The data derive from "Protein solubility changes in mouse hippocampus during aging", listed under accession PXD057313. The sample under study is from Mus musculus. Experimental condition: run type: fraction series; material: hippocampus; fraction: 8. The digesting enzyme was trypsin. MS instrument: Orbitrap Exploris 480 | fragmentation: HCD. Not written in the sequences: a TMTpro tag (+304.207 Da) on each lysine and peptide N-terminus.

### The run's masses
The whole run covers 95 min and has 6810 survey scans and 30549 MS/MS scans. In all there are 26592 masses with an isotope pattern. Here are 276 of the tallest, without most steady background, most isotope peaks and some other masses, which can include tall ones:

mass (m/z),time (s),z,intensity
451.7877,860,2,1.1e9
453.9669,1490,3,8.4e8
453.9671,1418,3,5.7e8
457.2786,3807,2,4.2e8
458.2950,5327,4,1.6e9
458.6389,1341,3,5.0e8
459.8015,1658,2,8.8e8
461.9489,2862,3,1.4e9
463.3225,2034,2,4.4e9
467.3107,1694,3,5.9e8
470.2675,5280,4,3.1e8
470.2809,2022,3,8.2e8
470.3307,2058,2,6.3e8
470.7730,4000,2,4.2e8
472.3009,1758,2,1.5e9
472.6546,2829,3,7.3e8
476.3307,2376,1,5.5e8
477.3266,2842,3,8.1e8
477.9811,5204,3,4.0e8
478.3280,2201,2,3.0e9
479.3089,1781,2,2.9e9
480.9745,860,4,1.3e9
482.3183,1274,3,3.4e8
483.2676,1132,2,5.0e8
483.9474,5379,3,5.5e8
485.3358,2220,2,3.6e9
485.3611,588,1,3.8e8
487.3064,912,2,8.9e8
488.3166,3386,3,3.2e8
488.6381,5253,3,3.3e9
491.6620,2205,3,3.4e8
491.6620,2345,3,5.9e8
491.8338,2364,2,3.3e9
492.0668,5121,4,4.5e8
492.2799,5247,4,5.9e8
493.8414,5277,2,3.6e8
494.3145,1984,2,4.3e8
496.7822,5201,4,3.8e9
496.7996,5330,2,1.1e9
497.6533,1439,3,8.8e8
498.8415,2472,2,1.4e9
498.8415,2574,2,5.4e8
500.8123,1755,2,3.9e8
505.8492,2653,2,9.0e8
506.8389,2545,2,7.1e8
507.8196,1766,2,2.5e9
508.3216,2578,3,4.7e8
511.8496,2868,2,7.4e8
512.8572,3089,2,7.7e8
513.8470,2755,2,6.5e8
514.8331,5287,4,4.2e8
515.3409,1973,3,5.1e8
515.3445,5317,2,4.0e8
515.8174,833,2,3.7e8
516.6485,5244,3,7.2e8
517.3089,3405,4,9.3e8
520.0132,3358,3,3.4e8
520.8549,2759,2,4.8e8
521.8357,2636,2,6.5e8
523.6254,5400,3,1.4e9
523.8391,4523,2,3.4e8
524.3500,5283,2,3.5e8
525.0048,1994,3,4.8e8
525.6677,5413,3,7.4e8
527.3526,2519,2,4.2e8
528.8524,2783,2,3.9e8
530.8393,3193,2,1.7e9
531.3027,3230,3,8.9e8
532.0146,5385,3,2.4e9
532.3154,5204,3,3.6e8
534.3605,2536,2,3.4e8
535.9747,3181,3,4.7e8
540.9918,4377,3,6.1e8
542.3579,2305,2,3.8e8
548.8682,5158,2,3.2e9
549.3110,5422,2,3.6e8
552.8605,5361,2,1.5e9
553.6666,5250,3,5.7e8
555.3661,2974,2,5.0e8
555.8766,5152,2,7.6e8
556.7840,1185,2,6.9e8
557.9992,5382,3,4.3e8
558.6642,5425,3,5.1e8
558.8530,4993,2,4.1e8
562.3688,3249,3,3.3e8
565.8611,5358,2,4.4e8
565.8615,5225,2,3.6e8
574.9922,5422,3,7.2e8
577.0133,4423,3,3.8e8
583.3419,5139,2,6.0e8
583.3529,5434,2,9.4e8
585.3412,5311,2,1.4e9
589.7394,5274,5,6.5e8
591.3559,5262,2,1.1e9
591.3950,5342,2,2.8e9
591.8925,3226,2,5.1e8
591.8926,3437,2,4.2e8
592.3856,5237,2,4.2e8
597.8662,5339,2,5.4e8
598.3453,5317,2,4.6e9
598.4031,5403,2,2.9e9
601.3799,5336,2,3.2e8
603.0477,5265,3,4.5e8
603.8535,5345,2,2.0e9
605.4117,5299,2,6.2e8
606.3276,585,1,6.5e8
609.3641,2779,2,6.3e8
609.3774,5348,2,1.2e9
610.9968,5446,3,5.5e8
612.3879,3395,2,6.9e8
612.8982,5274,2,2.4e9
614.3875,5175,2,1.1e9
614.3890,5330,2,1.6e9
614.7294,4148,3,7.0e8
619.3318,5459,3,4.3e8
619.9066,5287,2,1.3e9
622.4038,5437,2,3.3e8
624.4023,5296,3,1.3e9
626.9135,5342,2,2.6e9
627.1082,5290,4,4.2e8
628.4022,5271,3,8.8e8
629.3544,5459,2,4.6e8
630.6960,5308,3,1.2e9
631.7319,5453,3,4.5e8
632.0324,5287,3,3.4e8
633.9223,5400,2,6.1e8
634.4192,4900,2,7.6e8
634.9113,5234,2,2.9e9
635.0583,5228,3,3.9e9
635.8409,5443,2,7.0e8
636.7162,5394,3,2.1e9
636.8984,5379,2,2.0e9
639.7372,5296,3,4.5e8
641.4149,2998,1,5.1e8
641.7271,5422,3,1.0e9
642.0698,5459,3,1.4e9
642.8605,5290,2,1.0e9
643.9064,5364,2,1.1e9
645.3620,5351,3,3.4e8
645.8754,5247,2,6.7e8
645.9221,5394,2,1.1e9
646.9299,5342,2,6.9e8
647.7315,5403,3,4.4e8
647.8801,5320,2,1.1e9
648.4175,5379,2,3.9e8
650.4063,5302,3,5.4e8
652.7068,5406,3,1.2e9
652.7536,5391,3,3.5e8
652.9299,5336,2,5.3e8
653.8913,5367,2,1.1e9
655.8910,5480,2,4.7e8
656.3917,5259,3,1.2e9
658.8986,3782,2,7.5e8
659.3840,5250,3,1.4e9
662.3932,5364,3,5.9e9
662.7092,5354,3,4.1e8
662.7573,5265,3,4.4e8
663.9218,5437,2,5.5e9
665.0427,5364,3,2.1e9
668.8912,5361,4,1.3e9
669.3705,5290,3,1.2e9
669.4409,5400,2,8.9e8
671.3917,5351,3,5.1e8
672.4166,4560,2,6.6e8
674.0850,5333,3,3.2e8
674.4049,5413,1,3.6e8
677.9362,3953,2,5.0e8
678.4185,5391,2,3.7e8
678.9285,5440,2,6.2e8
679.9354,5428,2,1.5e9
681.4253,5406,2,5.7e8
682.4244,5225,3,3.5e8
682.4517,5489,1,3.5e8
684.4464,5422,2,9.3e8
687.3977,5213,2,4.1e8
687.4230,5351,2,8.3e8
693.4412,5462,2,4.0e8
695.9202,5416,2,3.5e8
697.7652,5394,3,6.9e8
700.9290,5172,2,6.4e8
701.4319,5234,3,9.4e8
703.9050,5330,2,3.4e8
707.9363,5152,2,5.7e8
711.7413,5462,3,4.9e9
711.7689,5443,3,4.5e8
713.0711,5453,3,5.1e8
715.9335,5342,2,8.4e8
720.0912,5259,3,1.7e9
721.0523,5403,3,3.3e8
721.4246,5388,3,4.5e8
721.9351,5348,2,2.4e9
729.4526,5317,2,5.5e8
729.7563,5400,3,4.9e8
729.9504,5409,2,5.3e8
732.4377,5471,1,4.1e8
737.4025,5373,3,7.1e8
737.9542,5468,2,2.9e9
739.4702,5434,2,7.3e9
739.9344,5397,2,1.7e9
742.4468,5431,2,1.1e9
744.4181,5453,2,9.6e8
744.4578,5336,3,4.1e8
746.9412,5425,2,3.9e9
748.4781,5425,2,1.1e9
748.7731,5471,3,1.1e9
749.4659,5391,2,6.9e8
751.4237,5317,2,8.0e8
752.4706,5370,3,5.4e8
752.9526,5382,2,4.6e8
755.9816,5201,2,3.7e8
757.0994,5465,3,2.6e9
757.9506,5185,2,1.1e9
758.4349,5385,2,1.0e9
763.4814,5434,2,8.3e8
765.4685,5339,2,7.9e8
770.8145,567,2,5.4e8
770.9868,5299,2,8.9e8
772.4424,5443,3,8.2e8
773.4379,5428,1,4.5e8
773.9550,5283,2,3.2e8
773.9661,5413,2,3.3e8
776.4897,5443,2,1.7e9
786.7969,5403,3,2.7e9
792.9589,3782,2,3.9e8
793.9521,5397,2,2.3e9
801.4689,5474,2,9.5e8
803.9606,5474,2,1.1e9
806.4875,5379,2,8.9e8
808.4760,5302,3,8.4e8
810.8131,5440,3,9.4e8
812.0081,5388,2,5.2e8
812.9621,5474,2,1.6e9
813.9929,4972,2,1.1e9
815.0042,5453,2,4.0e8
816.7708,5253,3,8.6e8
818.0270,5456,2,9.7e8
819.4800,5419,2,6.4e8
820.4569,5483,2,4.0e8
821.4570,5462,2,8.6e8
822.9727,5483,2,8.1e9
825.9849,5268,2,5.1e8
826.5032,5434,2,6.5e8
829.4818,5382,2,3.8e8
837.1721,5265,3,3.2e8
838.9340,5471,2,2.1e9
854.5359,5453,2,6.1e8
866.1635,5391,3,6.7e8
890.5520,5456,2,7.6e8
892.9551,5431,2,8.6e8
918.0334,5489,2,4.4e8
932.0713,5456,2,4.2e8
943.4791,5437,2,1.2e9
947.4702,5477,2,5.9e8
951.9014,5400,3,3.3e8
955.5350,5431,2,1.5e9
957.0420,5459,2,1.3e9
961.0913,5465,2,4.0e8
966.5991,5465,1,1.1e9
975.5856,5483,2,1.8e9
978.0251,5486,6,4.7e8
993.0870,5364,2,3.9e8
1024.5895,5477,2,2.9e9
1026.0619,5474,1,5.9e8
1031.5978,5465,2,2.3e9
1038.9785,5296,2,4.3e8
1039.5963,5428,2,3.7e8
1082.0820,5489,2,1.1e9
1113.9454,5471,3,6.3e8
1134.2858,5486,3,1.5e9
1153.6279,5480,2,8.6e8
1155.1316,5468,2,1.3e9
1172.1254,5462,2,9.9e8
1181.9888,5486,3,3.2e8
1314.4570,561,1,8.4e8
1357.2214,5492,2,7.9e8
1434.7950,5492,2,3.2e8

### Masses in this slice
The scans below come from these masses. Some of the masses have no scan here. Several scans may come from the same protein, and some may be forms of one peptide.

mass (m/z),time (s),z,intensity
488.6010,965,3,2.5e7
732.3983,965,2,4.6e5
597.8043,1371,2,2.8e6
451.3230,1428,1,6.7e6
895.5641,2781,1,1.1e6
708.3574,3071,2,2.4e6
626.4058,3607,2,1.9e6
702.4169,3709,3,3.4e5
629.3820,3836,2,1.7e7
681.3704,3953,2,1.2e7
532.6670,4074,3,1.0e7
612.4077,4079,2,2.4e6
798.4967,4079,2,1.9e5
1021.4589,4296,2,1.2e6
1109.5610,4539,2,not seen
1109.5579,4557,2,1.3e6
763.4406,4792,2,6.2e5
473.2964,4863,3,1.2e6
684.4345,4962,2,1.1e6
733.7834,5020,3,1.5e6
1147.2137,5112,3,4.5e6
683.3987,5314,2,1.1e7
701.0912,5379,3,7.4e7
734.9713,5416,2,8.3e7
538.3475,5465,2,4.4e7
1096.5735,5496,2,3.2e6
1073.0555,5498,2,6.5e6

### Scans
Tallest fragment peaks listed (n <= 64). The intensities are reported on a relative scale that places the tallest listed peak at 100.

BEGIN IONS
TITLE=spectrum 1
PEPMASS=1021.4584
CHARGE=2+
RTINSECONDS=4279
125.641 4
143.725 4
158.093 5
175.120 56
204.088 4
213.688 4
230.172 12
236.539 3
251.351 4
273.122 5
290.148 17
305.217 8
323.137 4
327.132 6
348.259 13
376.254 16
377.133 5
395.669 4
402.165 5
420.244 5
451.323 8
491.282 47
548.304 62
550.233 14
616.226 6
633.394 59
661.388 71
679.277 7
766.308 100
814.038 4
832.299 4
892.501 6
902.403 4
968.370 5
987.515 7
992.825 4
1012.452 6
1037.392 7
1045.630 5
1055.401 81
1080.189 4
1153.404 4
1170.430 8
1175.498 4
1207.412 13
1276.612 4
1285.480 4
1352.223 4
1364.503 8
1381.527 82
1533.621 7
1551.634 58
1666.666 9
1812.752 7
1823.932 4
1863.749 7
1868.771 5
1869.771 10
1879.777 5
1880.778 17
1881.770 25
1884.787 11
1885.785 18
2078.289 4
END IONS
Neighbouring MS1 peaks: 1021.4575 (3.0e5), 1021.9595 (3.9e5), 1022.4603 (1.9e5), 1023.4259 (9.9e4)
Peptide: ADGIPNDSSDSEMEDR
Match probability: 99%
Protein: 3'-5' RNA helicase YTHDC2 (Ythdc2, B2RR83)
Explained peaks:
ion	m/z
y1	175.120
y2	290.148
y4	550.233
y5	679.277
y6	766.308
y8	968.370
y9	1055.401
y10	1170.430
y12	1381.527
y14	1551.634
y15	1666.666
b1	376.254
b2	491.282
b3	548.304
b4	661.388
b7	987.515
b10	1276.612
y1-NH3	158.093
y2-NH3	273.122
y3-NH3	402.165
y9-H2O	1037.392
y10-NH3	1153.404
y12-NH3	1364.503
y14-H2O	1533.621
a1	348.259
a4	633.394
p-H2O 2+	1012.452
internal-PND	327.132
internal-SSDS	377.133
internal-PNDSSD	616.226
intact tag	305.217

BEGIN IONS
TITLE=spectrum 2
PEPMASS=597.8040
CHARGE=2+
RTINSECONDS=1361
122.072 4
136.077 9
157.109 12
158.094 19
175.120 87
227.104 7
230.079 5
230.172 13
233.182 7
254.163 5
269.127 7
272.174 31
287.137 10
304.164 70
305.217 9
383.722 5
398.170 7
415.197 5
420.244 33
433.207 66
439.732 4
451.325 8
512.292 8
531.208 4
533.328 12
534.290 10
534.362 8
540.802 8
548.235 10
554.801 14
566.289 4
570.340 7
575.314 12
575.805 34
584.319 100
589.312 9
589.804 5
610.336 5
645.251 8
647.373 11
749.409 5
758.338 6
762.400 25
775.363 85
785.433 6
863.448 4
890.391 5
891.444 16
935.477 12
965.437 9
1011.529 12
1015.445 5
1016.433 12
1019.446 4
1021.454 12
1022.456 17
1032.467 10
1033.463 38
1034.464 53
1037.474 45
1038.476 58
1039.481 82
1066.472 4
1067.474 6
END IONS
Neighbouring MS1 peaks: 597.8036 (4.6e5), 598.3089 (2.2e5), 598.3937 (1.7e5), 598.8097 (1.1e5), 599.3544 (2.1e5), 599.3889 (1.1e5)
Peptide: DLNDEER
Match probability: 99%
Protein: Ubiquitin conjugation factor E4 A (Ube4a, E9Q735)
Explained peaks:
ion	m/z
y1	175.120
y2	304.164
y3	433.207
y4	548.235
y6	775.363
b1	420.244
b2	533.328
b3	647.373
b4	762.400
b5	891.444
y1-H2O	157.109
y1-NH3	158.094
y2-NH3	287.137
y3-H2O	415.197
y4-NH3	531.208
y5-NH3	645.251
y6-NH3	758.338
a5	863.448
intact tag	305.217

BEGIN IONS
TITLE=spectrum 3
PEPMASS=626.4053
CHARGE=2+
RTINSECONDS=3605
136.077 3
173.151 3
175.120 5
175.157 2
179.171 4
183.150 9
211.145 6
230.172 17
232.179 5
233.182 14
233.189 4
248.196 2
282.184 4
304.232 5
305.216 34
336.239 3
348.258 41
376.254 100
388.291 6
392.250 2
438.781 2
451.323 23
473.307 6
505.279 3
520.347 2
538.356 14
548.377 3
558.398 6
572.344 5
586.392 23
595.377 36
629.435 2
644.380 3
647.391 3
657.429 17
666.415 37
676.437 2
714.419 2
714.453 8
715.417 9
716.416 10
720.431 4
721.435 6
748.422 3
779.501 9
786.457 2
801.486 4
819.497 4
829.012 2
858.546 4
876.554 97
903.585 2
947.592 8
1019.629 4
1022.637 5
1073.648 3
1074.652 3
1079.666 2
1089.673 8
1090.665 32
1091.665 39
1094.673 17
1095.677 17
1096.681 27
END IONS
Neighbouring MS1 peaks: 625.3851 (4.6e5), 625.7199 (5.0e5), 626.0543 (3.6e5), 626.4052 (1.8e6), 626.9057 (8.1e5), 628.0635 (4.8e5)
Peptide: APLAGSK
Match probability: 99%
Protein: Pecanex-like protein 3 (Pcnx3, Q8VI59)
Explained peaks:
ion	m/z
y1	451.323
y2	538.356
y3	595.377
y4	666.415
y5	779.501
y6	876.554
y6 2+	438.781
b1	376.254
b2	473.307
b3	586.392
b4	657.429
b5	714.453
b6	801.486
y2-H2O	520.347
y6-H2O	858.546
a1	348.258
a3	558.398
a4	629.435
internal-PL-CO	183.150
internal-PL	211.145
internal-PLA	282.184
intact tag	305.216

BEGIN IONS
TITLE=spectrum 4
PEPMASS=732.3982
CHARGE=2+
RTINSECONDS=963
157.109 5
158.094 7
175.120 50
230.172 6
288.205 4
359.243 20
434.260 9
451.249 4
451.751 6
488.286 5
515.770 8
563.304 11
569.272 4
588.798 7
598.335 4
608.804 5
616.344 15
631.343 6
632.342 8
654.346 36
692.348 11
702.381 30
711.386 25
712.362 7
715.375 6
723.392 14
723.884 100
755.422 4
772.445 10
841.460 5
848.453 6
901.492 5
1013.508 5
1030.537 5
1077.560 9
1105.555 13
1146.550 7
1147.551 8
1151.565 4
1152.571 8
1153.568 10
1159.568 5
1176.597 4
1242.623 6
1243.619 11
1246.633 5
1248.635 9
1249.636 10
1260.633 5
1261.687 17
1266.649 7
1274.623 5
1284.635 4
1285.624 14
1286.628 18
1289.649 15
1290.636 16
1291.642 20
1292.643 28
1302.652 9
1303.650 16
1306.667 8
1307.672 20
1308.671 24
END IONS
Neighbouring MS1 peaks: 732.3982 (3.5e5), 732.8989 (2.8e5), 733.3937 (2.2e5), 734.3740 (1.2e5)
Peptide: EEERQEALR
Match probability: 99%
Protein: Complexin-1 (Cplx1, P63040) (or a close relative)
Explained peaks:
ion	m/z
y1	175.120
y2	288.205
y3	359.243
y4	488.286
y5	616.344
y6	772.445
y7	901.492
y7 2+	451.249
y8	1030.537
y8 2+	515.770
b1	434.260
b2	563.304
b3	692.348
b4	848.453
b6	1105.555
b7	1176.597
b7 2+	588.798
y1-H2O	157.109
y1-NH3	158.094
y5-H2O	598.335
y6-NH3	755.422
y8-NH3	1013.508
b7-NH3	1159.568
a6	1077.560
p-H2O 2+	723.392
p-NH3 2+	723.884

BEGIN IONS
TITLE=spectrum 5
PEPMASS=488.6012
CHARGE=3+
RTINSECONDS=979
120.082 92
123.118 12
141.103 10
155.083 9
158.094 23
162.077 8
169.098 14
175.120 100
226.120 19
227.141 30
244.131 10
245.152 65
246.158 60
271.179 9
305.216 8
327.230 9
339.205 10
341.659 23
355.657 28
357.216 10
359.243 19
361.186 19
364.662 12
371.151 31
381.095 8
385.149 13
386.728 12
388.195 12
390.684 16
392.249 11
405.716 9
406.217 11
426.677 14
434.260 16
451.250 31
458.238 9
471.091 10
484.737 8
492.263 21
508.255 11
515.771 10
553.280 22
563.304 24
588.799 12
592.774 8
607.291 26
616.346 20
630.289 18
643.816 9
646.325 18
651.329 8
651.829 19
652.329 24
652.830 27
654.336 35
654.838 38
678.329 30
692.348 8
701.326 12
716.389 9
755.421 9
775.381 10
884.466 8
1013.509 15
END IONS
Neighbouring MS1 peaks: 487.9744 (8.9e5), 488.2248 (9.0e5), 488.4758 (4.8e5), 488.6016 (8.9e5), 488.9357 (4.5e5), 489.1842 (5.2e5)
Same neutral mass as scan 4, at another charge and at about the same time. Recurring here: scan 4's b2, b3, b7 2+, y1, y3, y5, y7 2+ and y8 2+.
Peptide: EEERQEALR
Match probability: 99%
Protein: Complexin-1 (Cplx1, P63040) (or a close relative)
Explained peaks:
ion	m/z
y1	175.120
y3	359.243
y5	616.346
y6 2+	386.728
y7 2+	451.250
y8 2+	515.771
b1	434.260
b2	563.304
b3	692.348
b6 2+	553.280
b7 2+	588.799
y1-NH3	158.094
y2-NH3	271.179
y6-NH3	755.421
y7-NH3	884.466
y8-NH3	1013.509
intact tag	305.216

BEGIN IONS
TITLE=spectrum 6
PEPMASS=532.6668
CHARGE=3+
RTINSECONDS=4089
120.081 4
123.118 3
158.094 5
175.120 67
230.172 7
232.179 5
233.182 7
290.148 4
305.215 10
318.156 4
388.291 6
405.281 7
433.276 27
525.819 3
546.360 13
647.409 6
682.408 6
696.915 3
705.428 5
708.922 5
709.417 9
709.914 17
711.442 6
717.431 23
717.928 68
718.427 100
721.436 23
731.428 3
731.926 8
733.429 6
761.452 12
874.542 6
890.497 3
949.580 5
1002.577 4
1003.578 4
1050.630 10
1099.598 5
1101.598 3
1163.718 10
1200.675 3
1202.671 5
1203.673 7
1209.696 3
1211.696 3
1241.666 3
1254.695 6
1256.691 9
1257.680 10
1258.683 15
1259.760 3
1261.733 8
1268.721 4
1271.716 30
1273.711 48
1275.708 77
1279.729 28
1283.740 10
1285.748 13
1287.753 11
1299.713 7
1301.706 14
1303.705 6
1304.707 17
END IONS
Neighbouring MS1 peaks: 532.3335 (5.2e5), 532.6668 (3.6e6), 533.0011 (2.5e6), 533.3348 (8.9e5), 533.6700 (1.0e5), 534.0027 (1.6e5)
Peptide: QLTNLKDR
Match probability: 99%
Protein: ERC protein 2 (Erc2, Q6PH08)
Explained peaks:
ion	m/z
y1	175.120
y2	290.148
y5	949.580
y6	1050.630
y6 2+	525.819
y7	1163.718
b1	433.276
b2	546.360
b3	647.409
b4	761.452
b5	874.542
b7 2+	711.442
y1-NH3	158.094
y3-NH3	705.428
a1	405.281
intact tag	305.215

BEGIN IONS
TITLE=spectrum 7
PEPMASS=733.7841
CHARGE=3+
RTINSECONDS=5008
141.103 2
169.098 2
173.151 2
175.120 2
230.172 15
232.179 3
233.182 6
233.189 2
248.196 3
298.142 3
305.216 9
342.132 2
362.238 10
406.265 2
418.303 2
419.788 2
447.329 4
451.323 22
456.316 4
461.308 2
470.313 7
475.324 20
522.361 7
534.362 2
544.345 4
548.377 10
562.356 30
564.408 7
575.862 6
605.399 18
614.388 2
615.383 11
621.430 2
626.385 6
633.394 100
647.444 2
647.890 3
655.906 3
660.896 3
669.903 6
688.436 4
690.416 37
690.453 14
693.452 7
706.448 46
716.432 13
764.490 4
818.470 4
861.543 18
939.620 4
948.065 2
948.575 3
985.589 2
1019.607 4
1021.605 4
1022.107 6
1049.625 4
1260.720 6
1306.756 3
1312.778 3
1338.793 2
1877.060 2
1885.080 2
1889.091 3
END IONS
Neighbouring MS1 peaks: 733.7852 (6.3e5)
Peptide: TKTPNTSPAELK
Match probability: 99%
Protein: Vitamin D-binding protein (Gc, P21614)
Explained peaks:
ion	m/z
y1	451.323
y2	564.408
y3	693.452
y4	764.490
y5	861.543
y6	948.575
y7	1049.625
y9	1260.720
b1	406.265
b2 2+	419.788
b3	939.620
b3 2+	470.313
b5 2+	575.862
b6 2+	626.385
b7	1338.793
b7 2+	669.903
b10 2+	818.470
b3-H2O 2+	461.308
b7-H2O 2+	660.896
internal-PAE	298.142
intact tag	305.216

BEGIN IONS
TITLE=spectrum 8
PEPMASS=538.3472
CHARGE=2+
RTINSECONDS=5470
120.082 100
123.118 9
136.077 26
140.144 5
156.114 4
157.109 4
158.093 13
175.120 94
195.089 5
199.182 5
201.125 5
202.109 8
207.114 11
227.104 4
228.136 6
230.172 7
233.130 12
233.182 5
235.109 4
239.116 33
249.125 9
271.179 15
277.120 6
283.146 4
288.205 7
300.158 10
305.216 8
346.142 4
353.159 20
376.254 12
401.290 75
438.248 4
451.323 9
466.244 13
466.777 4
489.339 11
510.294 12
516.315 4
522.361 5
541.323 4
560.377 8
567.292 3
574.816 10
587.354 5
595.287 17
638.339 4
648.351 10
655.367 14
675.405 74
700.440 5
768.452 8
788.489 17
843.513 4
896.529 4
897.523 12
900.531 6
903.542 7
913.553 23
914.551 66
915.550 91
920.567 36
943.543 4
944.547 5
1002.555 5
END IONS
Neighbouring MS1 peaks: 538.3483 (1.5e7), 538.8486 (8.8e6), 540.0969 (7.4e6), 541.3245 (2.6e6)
Peptide: ALADILR
Match probability: 98%
Protein: Protein shisa-6 (Shisa6, Q3UH99)
Explained peaks:
ion	m/z
y1	175.120
y2	288.205
y3	401.290
y4	516.315
y5	587.354
y6	700.440
b1	376.254
b2	489.339
b3	560.377
b4	675.405
b5	788.489
y1-H2O	157.109
y1-NH3	158.093
y2-NH3	271.179
internal-LAD	300.158
intact tag	305.216

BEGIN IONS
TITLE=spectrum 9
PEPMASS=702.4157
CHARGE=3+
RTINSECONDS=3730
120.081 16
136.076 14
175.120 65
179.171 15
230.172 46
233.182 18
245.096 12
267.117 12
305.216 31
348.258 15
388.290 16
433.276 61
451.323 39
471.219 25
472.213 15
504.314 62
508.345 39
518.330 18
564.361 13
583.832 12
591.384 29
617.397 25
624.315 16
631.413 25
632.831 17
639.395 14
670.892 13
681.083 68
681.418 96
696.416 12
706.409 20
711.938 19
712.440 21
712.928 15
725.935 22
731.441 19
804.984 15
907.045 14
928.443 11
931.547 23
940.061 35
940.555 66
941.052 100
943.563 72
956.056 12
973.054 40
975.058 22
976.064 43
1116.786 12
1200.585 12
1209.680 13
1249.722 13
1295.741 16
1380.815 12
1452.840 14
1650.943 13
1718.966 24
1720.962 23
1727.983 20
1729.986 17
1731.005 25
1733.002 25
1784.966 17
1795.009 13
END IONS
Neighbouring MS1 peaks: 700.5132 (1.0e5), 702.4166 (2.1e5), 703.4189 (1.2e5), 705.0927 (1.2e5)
Peptide: QALGGATKDM[Oxidation]GK
Match probability: 99%
Protein: Complexin-1 (Cplx1, P63040) (or a close relative)
Explained peaks:
ion	m/z
y1	451.323
y2	508.345
b1	433.276
b2	504.314
b3	617.397
b5	731.441
b9 2+	725.935
y3-CH4SO	591.384
y4-CH4SO	706.409
p-CH4SO 3+	681.083
p-H2O 3+	696.416
intact tag	305.216
p-CH4SO 3+ isotope	681.418

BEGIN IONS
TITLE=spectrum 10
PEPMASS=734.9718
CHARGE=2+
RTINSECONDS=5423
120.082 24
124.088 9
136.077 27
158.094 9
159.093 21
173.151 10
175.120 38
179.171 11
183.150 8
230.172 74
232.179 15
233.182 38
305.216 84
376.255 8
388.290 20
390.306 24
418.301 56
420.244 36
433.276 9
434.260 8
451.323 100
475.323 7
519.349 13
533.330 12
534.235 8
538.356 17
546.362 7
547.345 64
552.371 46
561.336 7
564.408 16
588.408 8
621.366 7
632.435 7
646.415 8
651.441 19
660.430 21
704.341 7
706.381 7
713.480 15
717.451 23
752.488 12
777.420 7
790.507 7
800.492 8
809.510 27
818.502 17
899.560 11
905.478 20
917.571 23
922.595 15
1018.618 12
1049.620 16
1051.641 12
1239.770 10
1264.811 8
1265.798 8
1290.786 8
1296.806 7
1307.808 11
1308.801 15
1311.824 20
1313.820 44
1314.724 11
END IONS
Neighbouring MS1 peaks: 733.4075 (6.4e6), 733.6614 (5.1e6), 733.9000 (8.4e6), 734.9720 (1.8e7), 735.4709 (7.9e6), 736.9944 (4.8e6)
Peptide: LELGTVTK
Match probability: 99%
Protein: Arpin (Arpin, Q9D0A3)
Explained peaks:
ion	m/z
y1	451.323
y2	552.371
y3	651.441
y4	752.488
y5	809.510
y6	922.595
y7	1051.641
b1	418.301
b2	547.345
b3	660.430
b4	717.451
b5	818.502
b6	917.571
b7	1018.618
b5-H2O	800.492
b6-H2O	899.560
a1	390.306
a2	519.349
a3	632.435
a5	790.507
intact tag	305.216

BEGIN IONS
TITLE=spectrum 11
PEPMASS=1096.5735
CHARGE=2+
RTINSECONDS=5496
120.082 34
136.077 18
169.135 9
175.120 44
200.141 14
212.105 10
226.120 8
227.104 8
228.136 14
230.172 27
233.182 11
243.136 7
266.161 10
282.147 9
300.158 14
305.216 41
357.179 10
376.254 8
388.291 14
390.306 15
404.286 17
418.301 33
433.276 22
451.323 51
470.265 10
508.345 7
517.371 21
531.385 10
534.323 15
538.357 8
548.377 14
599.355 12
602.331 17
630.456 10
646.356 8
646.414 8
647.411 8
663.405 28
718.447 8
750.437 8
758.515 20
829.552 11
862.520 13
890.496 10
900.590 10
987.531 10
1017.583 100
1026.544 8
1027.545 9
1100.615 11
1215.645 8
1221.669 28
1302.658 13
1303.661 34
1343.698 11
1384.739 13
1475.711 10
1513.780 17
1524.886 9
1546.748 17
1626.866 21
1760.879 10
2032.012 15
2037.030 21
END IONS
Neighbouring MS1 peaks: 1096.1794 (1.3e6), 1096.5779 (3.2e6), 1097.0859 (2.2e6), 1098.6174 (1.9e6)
Peptide: QTIAGDFEYFLNLNSR
Match probability: 90%
Protein: Cullin-3 (Cul3, Q9JLV5)
Explained peaks:
ion	m/z
y1	175.120
y8	1026.544
y10	1302.658
b1	433.276
b2	534.323
b3	647.411
b4	718.447
b6	890.496
Imm-F	120.082
Imm-Y	136.077
intact tag	305.216
y8 isotope	1027.545

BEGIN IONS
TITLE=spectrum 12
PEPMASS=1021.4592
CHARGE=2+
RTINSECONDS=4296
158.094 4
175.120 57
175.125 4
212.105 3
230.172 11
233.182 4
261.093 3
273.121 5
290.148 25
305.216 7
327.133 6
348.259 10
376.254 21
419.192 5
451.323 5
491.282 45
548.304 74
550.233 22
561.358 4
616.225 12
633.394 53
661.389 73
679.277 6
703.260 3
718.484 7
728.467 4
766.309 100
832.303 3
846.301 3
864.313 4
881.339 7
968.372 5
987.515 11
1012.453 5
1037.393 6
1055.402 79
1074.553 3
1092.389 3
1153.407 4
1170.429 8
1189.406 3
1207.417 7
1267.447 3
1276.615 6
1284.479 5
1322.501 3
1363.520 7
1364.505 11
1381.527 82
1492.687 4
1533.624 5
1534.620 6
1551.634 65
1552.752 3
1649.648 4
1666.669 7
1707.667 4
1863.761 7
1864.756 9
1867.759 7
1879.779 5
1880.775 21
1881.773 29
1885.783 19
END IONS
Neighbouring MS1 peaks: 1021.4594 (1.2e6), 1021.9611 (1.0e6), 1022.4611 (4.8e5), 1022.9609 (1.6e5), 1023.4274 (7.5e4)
Same precursor as scan 1 and at about the same time. Shared peaks include that scan's y5, y6, y8, y9, y10, y12, y14 and y15.
Peptide: ADGIPNDSSDSEMEDR
Match probability: 99%
Protein: 3'-5' RNA helicase YTHDC2 (Ythdc2, B2RR83)
Explained peaks:
ion	m/z
y1	175.120
y2	290.148
y3	419.192
y4	550.233
y5	679.277
y6	766.309
y7	881.339
y8	968.372
y9	1055.402
y10	1170.429
y11	1284.479
y12	1381.527
y14	1551.634
y15	1666.669
b1	376.254
b2	491.282
b3	548.304
b4	661.389
b7	987.515
b8	1074.553
b10	1276.615
b12	1492.687
y1-NH3	158.094
y2-NH3	273.121
y7-NH3	864.313
y9-H2O	1037.393
y10-NH3	1153.407
y11-NH3	1267.447
y12-H2O	1363.520
y12-NH3	1364.505
y14-H2O	1533.624
y14-NH3	1534.620
y15-NH3	1649.648
a1	348.259
a4	633.394
p-H2O 2+	1012.453
internal-PN	212.105
internal-EM	261.093
internal-PND	327.133
internal-PNDSSD	616.225
intact tag	305.216

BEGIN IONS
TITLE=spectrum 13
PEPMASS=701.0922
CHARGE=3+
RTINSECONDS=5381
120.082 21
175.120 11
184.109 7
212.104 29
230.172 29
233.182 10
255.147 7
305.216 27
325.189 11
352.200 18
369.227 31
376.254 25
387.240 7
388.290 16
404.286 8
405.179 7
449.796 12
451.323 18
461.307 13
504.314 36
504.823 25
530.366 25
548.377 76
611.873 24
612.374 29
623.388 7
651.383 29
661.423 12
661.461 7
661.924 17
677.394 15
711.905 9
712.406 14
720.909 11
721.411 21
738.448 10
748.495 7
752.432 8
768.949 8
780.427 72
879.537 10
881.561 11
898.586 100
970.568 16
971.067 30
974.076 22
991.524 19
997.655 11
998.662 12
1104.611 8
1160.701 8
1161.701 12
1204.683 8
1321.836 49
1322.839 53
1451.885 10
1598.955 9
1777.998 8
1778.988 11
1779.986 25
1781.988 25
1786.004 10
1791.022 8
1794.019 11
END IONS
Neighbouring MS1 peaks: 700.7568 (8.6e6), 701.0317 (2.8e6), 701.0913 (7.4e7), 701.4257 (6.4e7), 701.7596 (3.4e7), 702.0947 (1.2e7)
Peptide: AQFEPNLVPKPPR
Match probability: 99%
Protein: Diacylglycerol lipase-alpha (Dagla, Q6WQJ1)
Explained peaks:
ion	m/z
y1	175.120
y3	369.227
y5	898.586
y5 2+	449.796
y6	997.655
y9	1321.836
y9 2+	661.423
b1	376.254
b2	504.314
b3	651.383
b4	780.427
b6	991.524
b7	1104.611
y2-NH3	255.147
y3-NH3	352.200
y5-NH3	881.561
a3	623.388
a4	752.432
internal-PNL	325.189
internal-QFE	405.179
Imm-F	120.082
intact tag	305.216
y9 2+ isotope	661.924
y6 isotope	998.662
y9 isotope	1322.839

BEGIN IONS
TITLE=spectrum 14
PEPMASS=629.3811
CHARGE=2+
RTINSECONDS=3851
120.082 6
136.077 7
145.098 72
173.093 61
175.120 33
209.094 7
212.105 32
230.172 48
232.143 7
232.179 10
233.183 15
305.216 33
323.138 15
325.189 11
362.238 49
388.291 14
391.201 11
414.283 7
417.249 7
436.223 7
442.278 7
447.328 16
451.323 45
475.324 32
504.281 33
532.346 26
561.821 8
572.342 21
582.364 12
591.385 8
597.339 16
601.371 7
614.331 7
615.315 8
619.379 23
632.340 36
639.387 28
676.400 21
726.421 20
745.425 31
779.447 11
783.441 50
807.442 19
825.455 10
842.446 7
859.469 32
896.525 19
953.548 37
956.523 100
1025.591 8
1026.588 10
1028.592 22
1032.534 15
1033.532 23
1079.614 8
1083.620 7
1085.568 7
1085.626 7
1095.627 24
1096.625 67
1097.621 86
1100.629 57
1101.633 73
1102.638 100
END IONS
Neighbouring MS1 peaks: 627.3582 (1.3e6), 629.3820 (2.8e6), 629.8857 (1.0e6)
Peptide: GIGSGMK
Match probability: 99%
Protein: Ephrin type-A receptor 4 (Epha4, Q03137)
Explained peaks:
ion	m/z
y1	451.323
y2	582.364
y3	639.387
y4	726.421
y5	783.441
y6	896.525
b1	362.238
b2	475.324
b3	532.346
b4	619.379
b5	676.400
b6	807.442
b4-H2O	601.371
a2	447.328
a4	591.385
a6	779.447
intact tag	305.216

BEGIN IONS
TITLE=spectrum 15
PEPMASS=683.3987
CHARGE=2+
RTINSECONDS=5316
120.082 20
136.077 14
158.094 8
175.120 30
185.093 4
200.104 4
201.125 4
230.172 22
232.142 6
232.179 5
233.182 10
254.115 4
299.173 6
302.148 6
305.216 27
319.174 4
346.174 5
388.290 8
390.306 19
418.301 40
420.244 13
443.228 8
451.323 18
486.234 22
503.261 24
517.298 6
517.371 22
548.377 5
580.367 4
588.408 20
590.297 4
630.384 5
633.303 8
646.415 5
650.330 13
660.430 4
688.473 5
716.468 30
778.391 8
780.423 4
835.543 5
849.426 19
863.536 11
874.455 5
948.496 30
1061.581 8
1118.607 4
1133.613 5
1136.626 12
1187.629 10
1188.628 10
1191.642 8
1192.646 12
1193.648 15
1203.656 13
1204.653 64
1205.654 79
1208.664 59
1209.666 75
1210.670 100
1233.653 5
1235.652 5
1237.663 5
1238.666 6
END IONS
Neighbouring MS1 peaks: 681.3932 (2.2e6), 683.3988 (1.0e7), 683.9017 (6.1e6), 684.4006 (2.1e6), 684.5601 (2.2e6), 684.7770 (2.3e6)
Peptide: LVAQFPSSGR
Match probability: 99%
Protein: Cleavage stimulation factor subunit 3 (Cstf3, Q99LI7)
Explained peaks:
ion	m/z
y1	175.120
y2	232.142
y3	319.174
y5	503.261
y6	650.330
y7	778.391
y8	849.426
y9	948.496
b1	418.301
b2	517.371
b3	588.408
b4	716.468
b5	863.536
y1-NH3	158.094
y3-NH3	302.148
y5-NH3	486.234
y6-NH3	633.303
a1	390.306
a4	688.473
a5	835.543
internal-VAQ	299.173
Imm-F	120.082
intact tag	305.216

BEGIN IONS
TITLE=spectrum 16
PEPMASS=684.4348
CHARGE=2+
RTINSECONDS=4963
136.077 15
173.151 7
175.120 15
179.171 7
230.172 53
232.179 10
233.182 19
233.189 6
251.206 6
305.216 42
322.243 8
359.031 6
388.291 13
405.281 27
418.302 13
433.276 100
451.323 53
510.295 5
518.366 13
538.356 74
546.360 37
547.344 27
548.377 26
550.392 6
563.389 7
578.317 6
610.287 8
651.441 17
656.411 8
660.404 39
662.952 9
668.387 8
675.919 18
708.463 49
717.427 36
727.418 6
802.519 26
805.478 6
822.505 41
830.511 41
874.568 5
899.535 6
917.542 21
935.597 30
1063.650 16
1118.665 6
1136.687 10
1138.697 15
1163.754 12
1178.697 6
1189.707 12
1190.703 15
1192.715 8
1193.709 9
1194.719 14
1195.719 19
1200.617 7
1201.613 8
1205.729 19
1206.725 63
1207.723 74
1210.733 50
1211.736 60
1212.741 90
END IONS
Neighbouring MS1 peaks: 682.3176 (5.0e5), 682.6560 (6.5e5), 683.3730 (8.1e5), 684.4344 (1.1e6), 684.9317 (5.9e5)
Peptide: QLNGLSK
Match probability: 99%
Protein: Polypeptide N-acetylgalactosaminyltransferase 17 (Galnt17, Q7TT15)
Explained peaks:
ion	m/z
y1	451.323
y2	538.356
y3	651.441
y4	708.463
y5	822.505
y6	935.597
b1	433.276
b2	546.360
b3	660.404
b4	717.427
b5	830.511
b6	917.542
y5-NH3	805.478
b6-H2O	899.535
a1	405.281
a2	518.366
a5	802.519
p-NH3 2+	675.919
intact tag	305.216

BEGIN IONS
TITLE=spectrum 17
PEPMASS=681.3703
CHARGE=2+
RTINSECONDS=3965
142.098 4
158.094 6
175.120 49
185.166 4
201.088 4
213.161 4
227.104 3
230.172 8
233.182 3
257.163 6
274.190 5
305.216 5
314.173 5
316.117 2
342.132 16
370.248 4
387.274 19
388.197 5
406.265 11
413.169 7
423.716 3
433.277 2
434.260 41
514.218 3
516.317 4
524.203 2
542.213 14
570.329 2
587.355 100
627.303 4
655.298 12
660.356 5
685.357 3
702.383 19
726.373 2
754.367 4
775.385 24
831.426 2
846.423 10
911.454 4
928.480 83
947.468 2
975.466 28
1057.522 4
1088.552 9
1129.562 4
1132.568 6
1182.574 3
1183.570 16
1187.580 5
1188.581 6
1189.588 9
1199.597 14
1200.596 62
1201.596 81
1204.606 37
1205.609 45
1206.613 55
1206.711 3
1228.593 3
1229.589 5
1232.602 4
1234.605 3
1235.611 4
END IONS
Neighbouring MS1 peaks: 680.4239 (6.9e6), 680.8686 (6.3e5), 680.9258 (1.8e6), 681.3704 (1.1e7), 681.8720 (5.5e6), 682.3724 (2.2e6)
Peptide: EPEDAELVR
Match probability: 99%
Protein: A-kinase anchor protein 7 isoform alpha (Akap7, O55074)
Explained peaks:
ion	m/z
y1	175.120
y2	274.190
y3	387.274
y4	516.317
y5	587.355
y6	702.383
y7	831.426
y8	928.480
b1	434.260
b3	660.356
b4	775.385
b5	846.423
b6	975.466
b7	1088.552
y1-NH3	158.094
y2-NH3	257.163
y3-NH3	370.248
y5-NH3	570.329
y6-NH3	685.357
y8-NH3	911.454
a1	406.265
a6	947.468
internal-LV-CO	185.166
internal-AE	201.088
internal-LV	213.161
internal-PE	227.104
internal-AEL	314.173
internal-EDA	316.117
internal-PED	342.132
internal-PEDA	413.169
internal-PEDAE	542.213
internal-PEDAEL	655.298
intact tag	305.216

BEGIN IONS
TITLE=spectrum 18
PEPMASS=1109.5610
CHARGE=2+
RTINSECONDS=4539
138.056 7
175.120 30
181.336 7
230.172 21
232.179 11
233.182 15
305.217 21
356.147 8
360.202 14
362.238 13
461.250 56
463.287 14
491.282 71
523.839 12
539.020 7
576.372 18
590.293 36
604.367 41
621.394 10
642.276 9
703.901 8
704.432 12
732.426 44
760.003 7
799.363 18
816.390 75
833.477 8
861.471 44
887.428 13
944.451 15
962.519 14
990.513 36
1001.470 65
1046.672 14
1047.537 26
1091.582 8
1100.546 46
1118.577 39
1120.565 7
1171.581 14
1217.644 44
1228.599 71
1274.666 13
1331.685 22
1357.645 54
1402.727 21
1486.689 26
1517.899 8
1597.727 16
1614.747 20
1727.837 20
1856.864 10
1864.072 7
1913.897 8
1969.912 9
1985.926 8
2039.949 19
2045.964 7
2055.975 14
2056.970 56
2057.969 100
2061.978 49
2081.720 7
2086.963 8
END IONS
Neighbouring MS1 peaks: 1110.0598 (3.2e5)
Peptide: GELQEEGAVGGAPEETGQR
Match probability: 99%
Protein: Pecanex-like protein 3 (Pcnx3, Q8VI59)
Explained peaks:
ion	m/z
y1	175.120
y3	360.202
y4	461.250
y5	590.293
y7	816.390
y8	887.428
y9	944.451
y10	1001.470
y11	1100.546
y12	1171.581
y13	1228.599
y14	1357.645
y15	1486.689
y16	1614.747
y17	1727.837
y18	1856.864
b1	362.238
b2	491.282
b3	604.367
b4	732.426
b5	861.471
b6	990.513
b7	1047.537
b8	1118.577
b9	1217.644
b10	1274.666
b11	1331.685
b12	1402.727
y7-NH3	799.363
y16-NH3	1597.727
a2	463.287
a3	576.372
a4	704.432
a5	833.477
a6	962.519
internal-PEE	356.147
internal-PEETGQ	642.276
intact tag	305.217

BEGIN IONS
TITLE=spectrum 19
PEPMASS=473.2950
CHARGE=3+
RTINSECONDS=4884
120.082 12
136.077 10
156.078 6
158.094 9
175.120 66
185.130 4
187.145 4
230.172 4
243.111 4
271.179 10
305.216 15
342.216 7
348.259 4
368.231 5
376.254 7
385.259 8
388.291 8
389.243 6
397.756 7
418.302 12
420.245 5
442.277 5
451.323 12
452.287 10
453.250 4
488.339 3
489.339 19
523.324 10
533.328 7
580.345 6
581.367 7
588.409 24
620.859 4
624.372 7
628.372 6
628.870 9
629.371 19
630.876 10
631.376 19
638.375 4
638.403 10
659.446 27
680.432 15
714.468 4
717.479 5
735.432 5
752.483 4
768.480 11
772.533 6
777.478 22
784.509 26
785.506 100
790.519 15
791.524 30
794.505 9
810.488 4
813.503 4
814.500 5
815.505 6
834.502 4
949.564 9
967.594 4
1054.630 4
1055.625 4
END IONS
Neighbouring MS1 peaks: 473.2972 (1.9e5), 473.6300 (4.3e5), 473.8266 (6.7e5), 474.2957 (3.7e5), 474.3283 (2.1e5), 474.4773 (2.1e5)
Peptide: FATPGVRPLR
Match probability: 99%
Protein: Calsyntenin-3 (Clstn3, Q99JH7)
Explained peaks:
ion	m/z
y1	175.120
y3	385.259
y7	794.505
y7 2+	397.756
b1	452.287
b2	523.324
b3	624.372
y1-NH3	158.094
y2-NH3	271.179
y3-NH3	368.231
y7-NH3	777.478
y7-NH3 2+	389.243
y9-NH3	949.564
Imm-F	120.082
intact tag	305.216

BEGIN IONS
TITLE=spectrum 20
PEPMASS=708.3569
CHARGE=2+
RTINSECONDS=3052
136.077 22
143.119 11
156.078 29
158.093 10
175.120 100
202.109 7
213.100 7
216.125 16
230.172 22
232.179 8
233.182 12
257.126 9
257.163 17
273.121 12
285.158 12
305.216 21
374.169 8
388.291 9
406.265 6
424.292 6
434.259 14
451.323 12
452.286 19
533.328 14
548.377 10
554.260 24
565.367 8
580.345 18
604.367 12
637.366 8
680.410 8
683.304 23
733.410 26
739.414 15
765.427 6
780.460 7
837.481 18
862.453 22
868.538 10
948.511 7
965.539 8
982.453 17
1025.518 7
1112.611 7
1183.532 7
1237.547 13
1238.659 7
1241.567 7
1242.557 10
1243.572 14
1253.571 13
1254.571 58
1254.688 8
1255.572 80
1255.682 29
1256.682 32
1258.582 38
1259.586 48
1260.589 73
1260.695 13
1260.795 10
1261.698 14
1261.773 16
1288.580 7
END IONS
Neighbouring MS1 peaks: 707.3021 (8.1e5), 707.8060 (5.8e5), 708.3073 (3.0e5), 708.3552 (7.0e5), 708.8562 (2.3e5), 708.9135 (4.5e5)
Peptide: EVAEEYTDR
Match probability: 99%
Protein: G protein-coupled receptor kinase 6 (Grk6, O70293)
Explained peaks:
ion	m/z
y1	175.120
y4	554.260
y5	683.304
y8	982.453
b1	434.259
b2	533.328
b3	604.367
b4	733.410
b5	862.453
b6	1025.518
y1-NH3	158.093
y2-NH3	273.121
y3-NH3	374.169
a1	406.265
Imm-Y	136.077
intact tag	305.216
Probable second peptide in the scan: FQGAGSNK, charge 2, m/z 708.91; its peaks: y1 451.323, y2 565.367, b2 580.345, b3 637.366, b5 765.427, y5 780.460, y6 837.481, y7 965.539

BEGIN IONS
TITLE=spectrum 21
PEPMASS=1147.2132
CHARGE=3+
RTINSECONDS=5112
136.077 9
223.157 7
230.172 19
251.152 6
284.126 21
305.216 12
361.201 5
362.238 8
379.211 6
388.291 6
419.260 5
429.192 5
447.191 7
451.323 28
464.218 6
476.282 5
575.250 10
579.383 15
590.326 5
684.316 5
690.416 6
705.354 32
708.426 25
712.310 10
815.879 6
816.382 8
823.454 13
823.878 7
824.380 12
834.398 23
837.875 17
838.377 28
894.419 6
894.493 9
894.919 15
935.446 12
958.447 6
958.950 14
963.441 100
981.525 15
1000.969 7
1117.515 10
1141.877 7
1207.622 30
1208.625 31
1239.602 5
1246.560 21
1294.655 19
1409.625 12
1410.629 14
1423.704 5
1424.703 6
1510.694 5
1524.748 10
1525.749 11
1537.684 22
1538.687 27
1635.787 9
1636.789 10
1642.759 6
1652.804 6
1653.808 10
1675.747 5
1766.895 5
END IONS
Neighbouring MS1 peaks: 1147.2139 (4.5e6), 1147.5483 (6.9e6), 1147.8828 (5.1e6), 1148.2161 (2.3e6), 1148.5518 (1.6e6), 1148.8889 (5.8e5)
Peptide: GGGGGDEEPGEYQHIQTESPESADEQK
Match probability: 99%
Protein: A-kinase anchor protein 12 (Akap12, Q9WTQ5)
Explained peaks:
ion	m/z
y1	451.323
y2	579.383
y3	708.426
y4	823.454
y5	894.493
y6	981.525
y8	1207.622
y9	1294.655
y10	1423.704
y11	1524.748
y12	1652.804
b1	362.238
b2	419.260
b3	476.282
b5	590.326
b6	705.354
b7	834.398
b8	963.441
b10	1117.515
b11	1246.560
b12	1409.625
b13	1537.684
b14 2+	837.875
b15 2+	894.419
b16 2+	958.447
y3-H2O	690.416
y12-NH3	1635.787
b7-H2O	816.382
a8	935.446
internal-HI-CO	223.157
internal-HI	251.152
internal-EPG	284.126
internal-QHI	379.211
internal-YQH	429.192
internal-PGEY	447.191
internal-PGEYQ	575.250
internal-PGEYQH	712.310
Imm-Y	136.077
intact tag	305.216
b14 2+ isotope	838.377
y8 isotope	1208.625
b12 isotope	1410.629
y10 isotope	1424.703
y11 isotope	1525.749
b13 isotope	1538.687
y12-NH3 isotope	1636.789
y12 isotope	1653.808

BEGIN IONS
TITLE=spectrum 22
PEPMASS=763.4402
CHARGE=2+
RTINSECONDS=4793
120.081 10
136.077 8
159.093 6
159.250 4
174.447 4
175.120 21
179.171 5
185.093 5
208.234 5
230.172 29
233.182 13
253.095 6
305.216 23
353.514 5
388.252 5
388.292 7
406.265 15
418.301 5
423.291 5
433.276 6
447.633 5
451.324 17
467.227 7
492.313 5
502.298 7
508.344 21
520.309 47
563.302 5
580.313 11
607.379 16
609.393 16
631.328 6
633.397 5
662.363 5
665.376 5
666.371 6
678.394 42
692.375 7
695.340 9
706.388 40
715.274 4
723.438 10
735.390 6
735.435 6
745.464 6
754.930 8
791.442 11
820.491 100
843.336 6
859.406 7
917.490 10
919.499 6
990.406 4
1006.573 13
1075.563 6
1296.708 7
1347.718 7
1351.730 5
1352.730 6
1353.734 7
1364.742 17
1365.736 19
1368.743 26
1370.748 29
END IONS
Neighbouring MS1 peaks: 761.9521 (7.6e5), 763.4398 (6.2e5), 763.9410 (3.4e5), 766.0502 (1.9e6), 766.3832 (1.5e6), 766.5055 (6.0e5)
Peptide: TNWPNTGK
Match probability: 99%
Protein: RAD50-interacting protein 1 (Rint1, Q8BZ36)
Explained peaks:
ion	m/z
y1	451.324
y2	508.344
y3	609.393
y4	723.438
y5	820.491
y6	1006.573
b1	406.265
b2	520.309
b3	706.388
b5	917.490
b7	1075.563
b2-H2O	502.298
a2	492.313
a3	678.394
p-NH3 2+	754.930
Imm-W	159.093
intact tag	305.216

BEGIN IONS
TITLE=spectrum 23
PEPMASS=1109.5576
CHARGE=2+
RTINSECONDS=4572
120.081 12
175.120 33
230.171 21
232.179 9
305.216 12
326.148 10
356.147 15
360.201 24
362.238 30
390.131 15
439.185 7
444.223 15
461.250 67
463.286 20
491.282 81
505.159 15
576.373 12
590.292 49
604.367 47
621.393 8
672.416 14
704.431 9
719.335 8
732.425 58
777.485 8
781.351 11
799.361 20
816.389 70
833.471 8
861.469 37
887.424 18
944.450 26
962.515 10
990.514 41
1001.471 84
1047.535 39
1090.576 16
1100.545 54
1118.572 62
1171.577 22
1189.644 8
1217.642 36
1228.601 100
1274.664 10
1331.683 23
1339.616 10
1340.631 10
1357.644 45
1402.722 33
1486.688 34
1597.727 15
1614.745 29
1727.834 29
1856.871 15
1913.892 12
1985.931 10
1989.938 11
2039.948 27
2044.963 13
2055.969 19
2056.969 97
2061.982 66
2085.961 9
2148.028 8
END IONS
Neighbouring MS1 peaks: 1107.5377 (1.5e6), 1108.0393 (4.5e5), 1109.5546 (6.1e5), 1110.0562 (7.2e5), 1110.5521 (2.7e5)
The same precursor as scan 18. Recurring here: scan 18's y11, y12, y13, y14, y15, y16, y17 and y18.
Peptide: GELQEEGAVGGAPEETGQR
Match probability: 99%
Protein: Pecanex-like protein 3 (Pcnx3, Q8VI59)
Explained peaks:
ion	m/z
y1	175.120
y3	360.201
y4	461.250
y5	590.292
y6	719.335
y7	816.389
y8	887.424
y9	944.450
y10	1001.471
y11	1100.545
y12	1171.577
y13	1228.601
y14	1357.644
y15	1486.688
y16	1614.745
y17	1727.834
y18	1856.871
b1	362.238
b2	491.282
b3	604.367
b4	732.425
b5	861.469
b6	990.514
b7	1047.535
b8	1118.572
b9	1217.642
b10	1274.664
b11	1331.683
b12	1402.722
y4-NH3	444.223
y7-NH3	799.361
y16-NH3	1597.727
a2	463.286
a3	576.373
a4	704.431
a5	833.471
a6	962.515
a8	1090.576
a9	1189.644
internal-PEE	356.147
intact tag	305.216

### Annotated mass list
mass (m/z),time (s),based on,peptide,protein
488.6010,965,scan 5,EEERQEALR,Cplx1 (or a close relative)
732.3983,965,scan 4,EEERQEALR,Cplx1 (or a close relative)
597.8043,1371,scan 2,DLNDEER,Ube4a
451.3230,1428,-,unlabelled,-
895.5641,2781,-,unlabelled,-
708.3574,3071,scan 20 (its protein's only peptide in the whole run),EVAEEYTDR,Grk6 (rests on one peptide)
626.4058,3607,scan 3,APLAGSK,Pcnx3
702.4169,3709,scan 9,QALGGATKDM[Oxidation]GK,Cplx1 (or a close relative)
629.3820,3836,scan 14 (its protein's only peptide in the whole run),GIGSGMK,Epha4 (rests on one peptide)
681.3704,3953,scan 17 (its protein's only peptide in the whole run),EPEDAELVR,Akap7 (rests on one peptide)
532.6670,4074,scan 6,QLTNLKDR,Erc2
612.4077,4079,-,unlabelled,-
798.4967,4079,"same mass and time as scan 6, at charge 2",QLTNLKDR,Erc2
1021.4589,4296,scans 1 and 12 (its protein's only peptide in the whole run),ADGIPNDSSDSEMEDR,Ythdc2 (rests on one peptide)
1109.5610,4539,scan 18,GELQEEGAVGGAPEETGQR,Pcnx3
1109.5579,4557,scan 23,GELQEEGAVGGAPEETGQR,Pcnx3
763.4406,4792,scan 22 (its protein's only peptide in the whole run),TNWPNTGK,Rint1 (rests on one peptide)
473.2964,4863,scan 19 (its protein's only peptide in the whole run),FATPGVRPLR,Clstn3 (rests on one peptide)
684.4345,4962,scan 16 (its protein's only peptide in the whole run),QLNGLSK,Galnt17 (rests on one peptide)
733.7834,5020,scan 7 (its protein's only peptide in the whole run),TKTPNTSPAELK,Gc (rests on one peptide)
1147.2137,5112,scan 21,GGGGGDEEPGEYQHIQTESPESADEQK,Akap12
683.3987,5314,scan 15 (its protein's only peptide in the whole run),LVAQFPSSGR,Cstf3 (rests on one peptide)
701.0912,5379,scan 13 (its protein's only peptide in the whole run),AQFEPNLVPKPPR,Dagla (rests on one peptide)
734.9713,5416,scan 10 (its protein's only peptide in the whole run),LELGTVTK,Arpin (rests on one peptide)
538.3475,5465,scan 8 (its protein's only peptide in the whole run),ALADILR,Shisa6 (rests on one peptide)
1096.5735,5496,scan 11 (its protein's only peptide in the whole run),QTIAGDFEYFLNLNSR,Cul3 (rests on one peptide)
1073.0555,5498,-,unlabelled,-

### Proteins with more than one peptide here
- Scans 3, 18 and 23: 2 peptides of Pecanex-like protein 3 (Pcnx3, Q8VI59). These scans cover residues 516-522 and 558-576 of its 2028 residues.
- Scans 4, 5 and 9: 2 peptides of Complexin-1 (Cplx1, P63040). These scans cover residues 7-18 and 34-42 of its 134 residues. Each could also come from a close relative.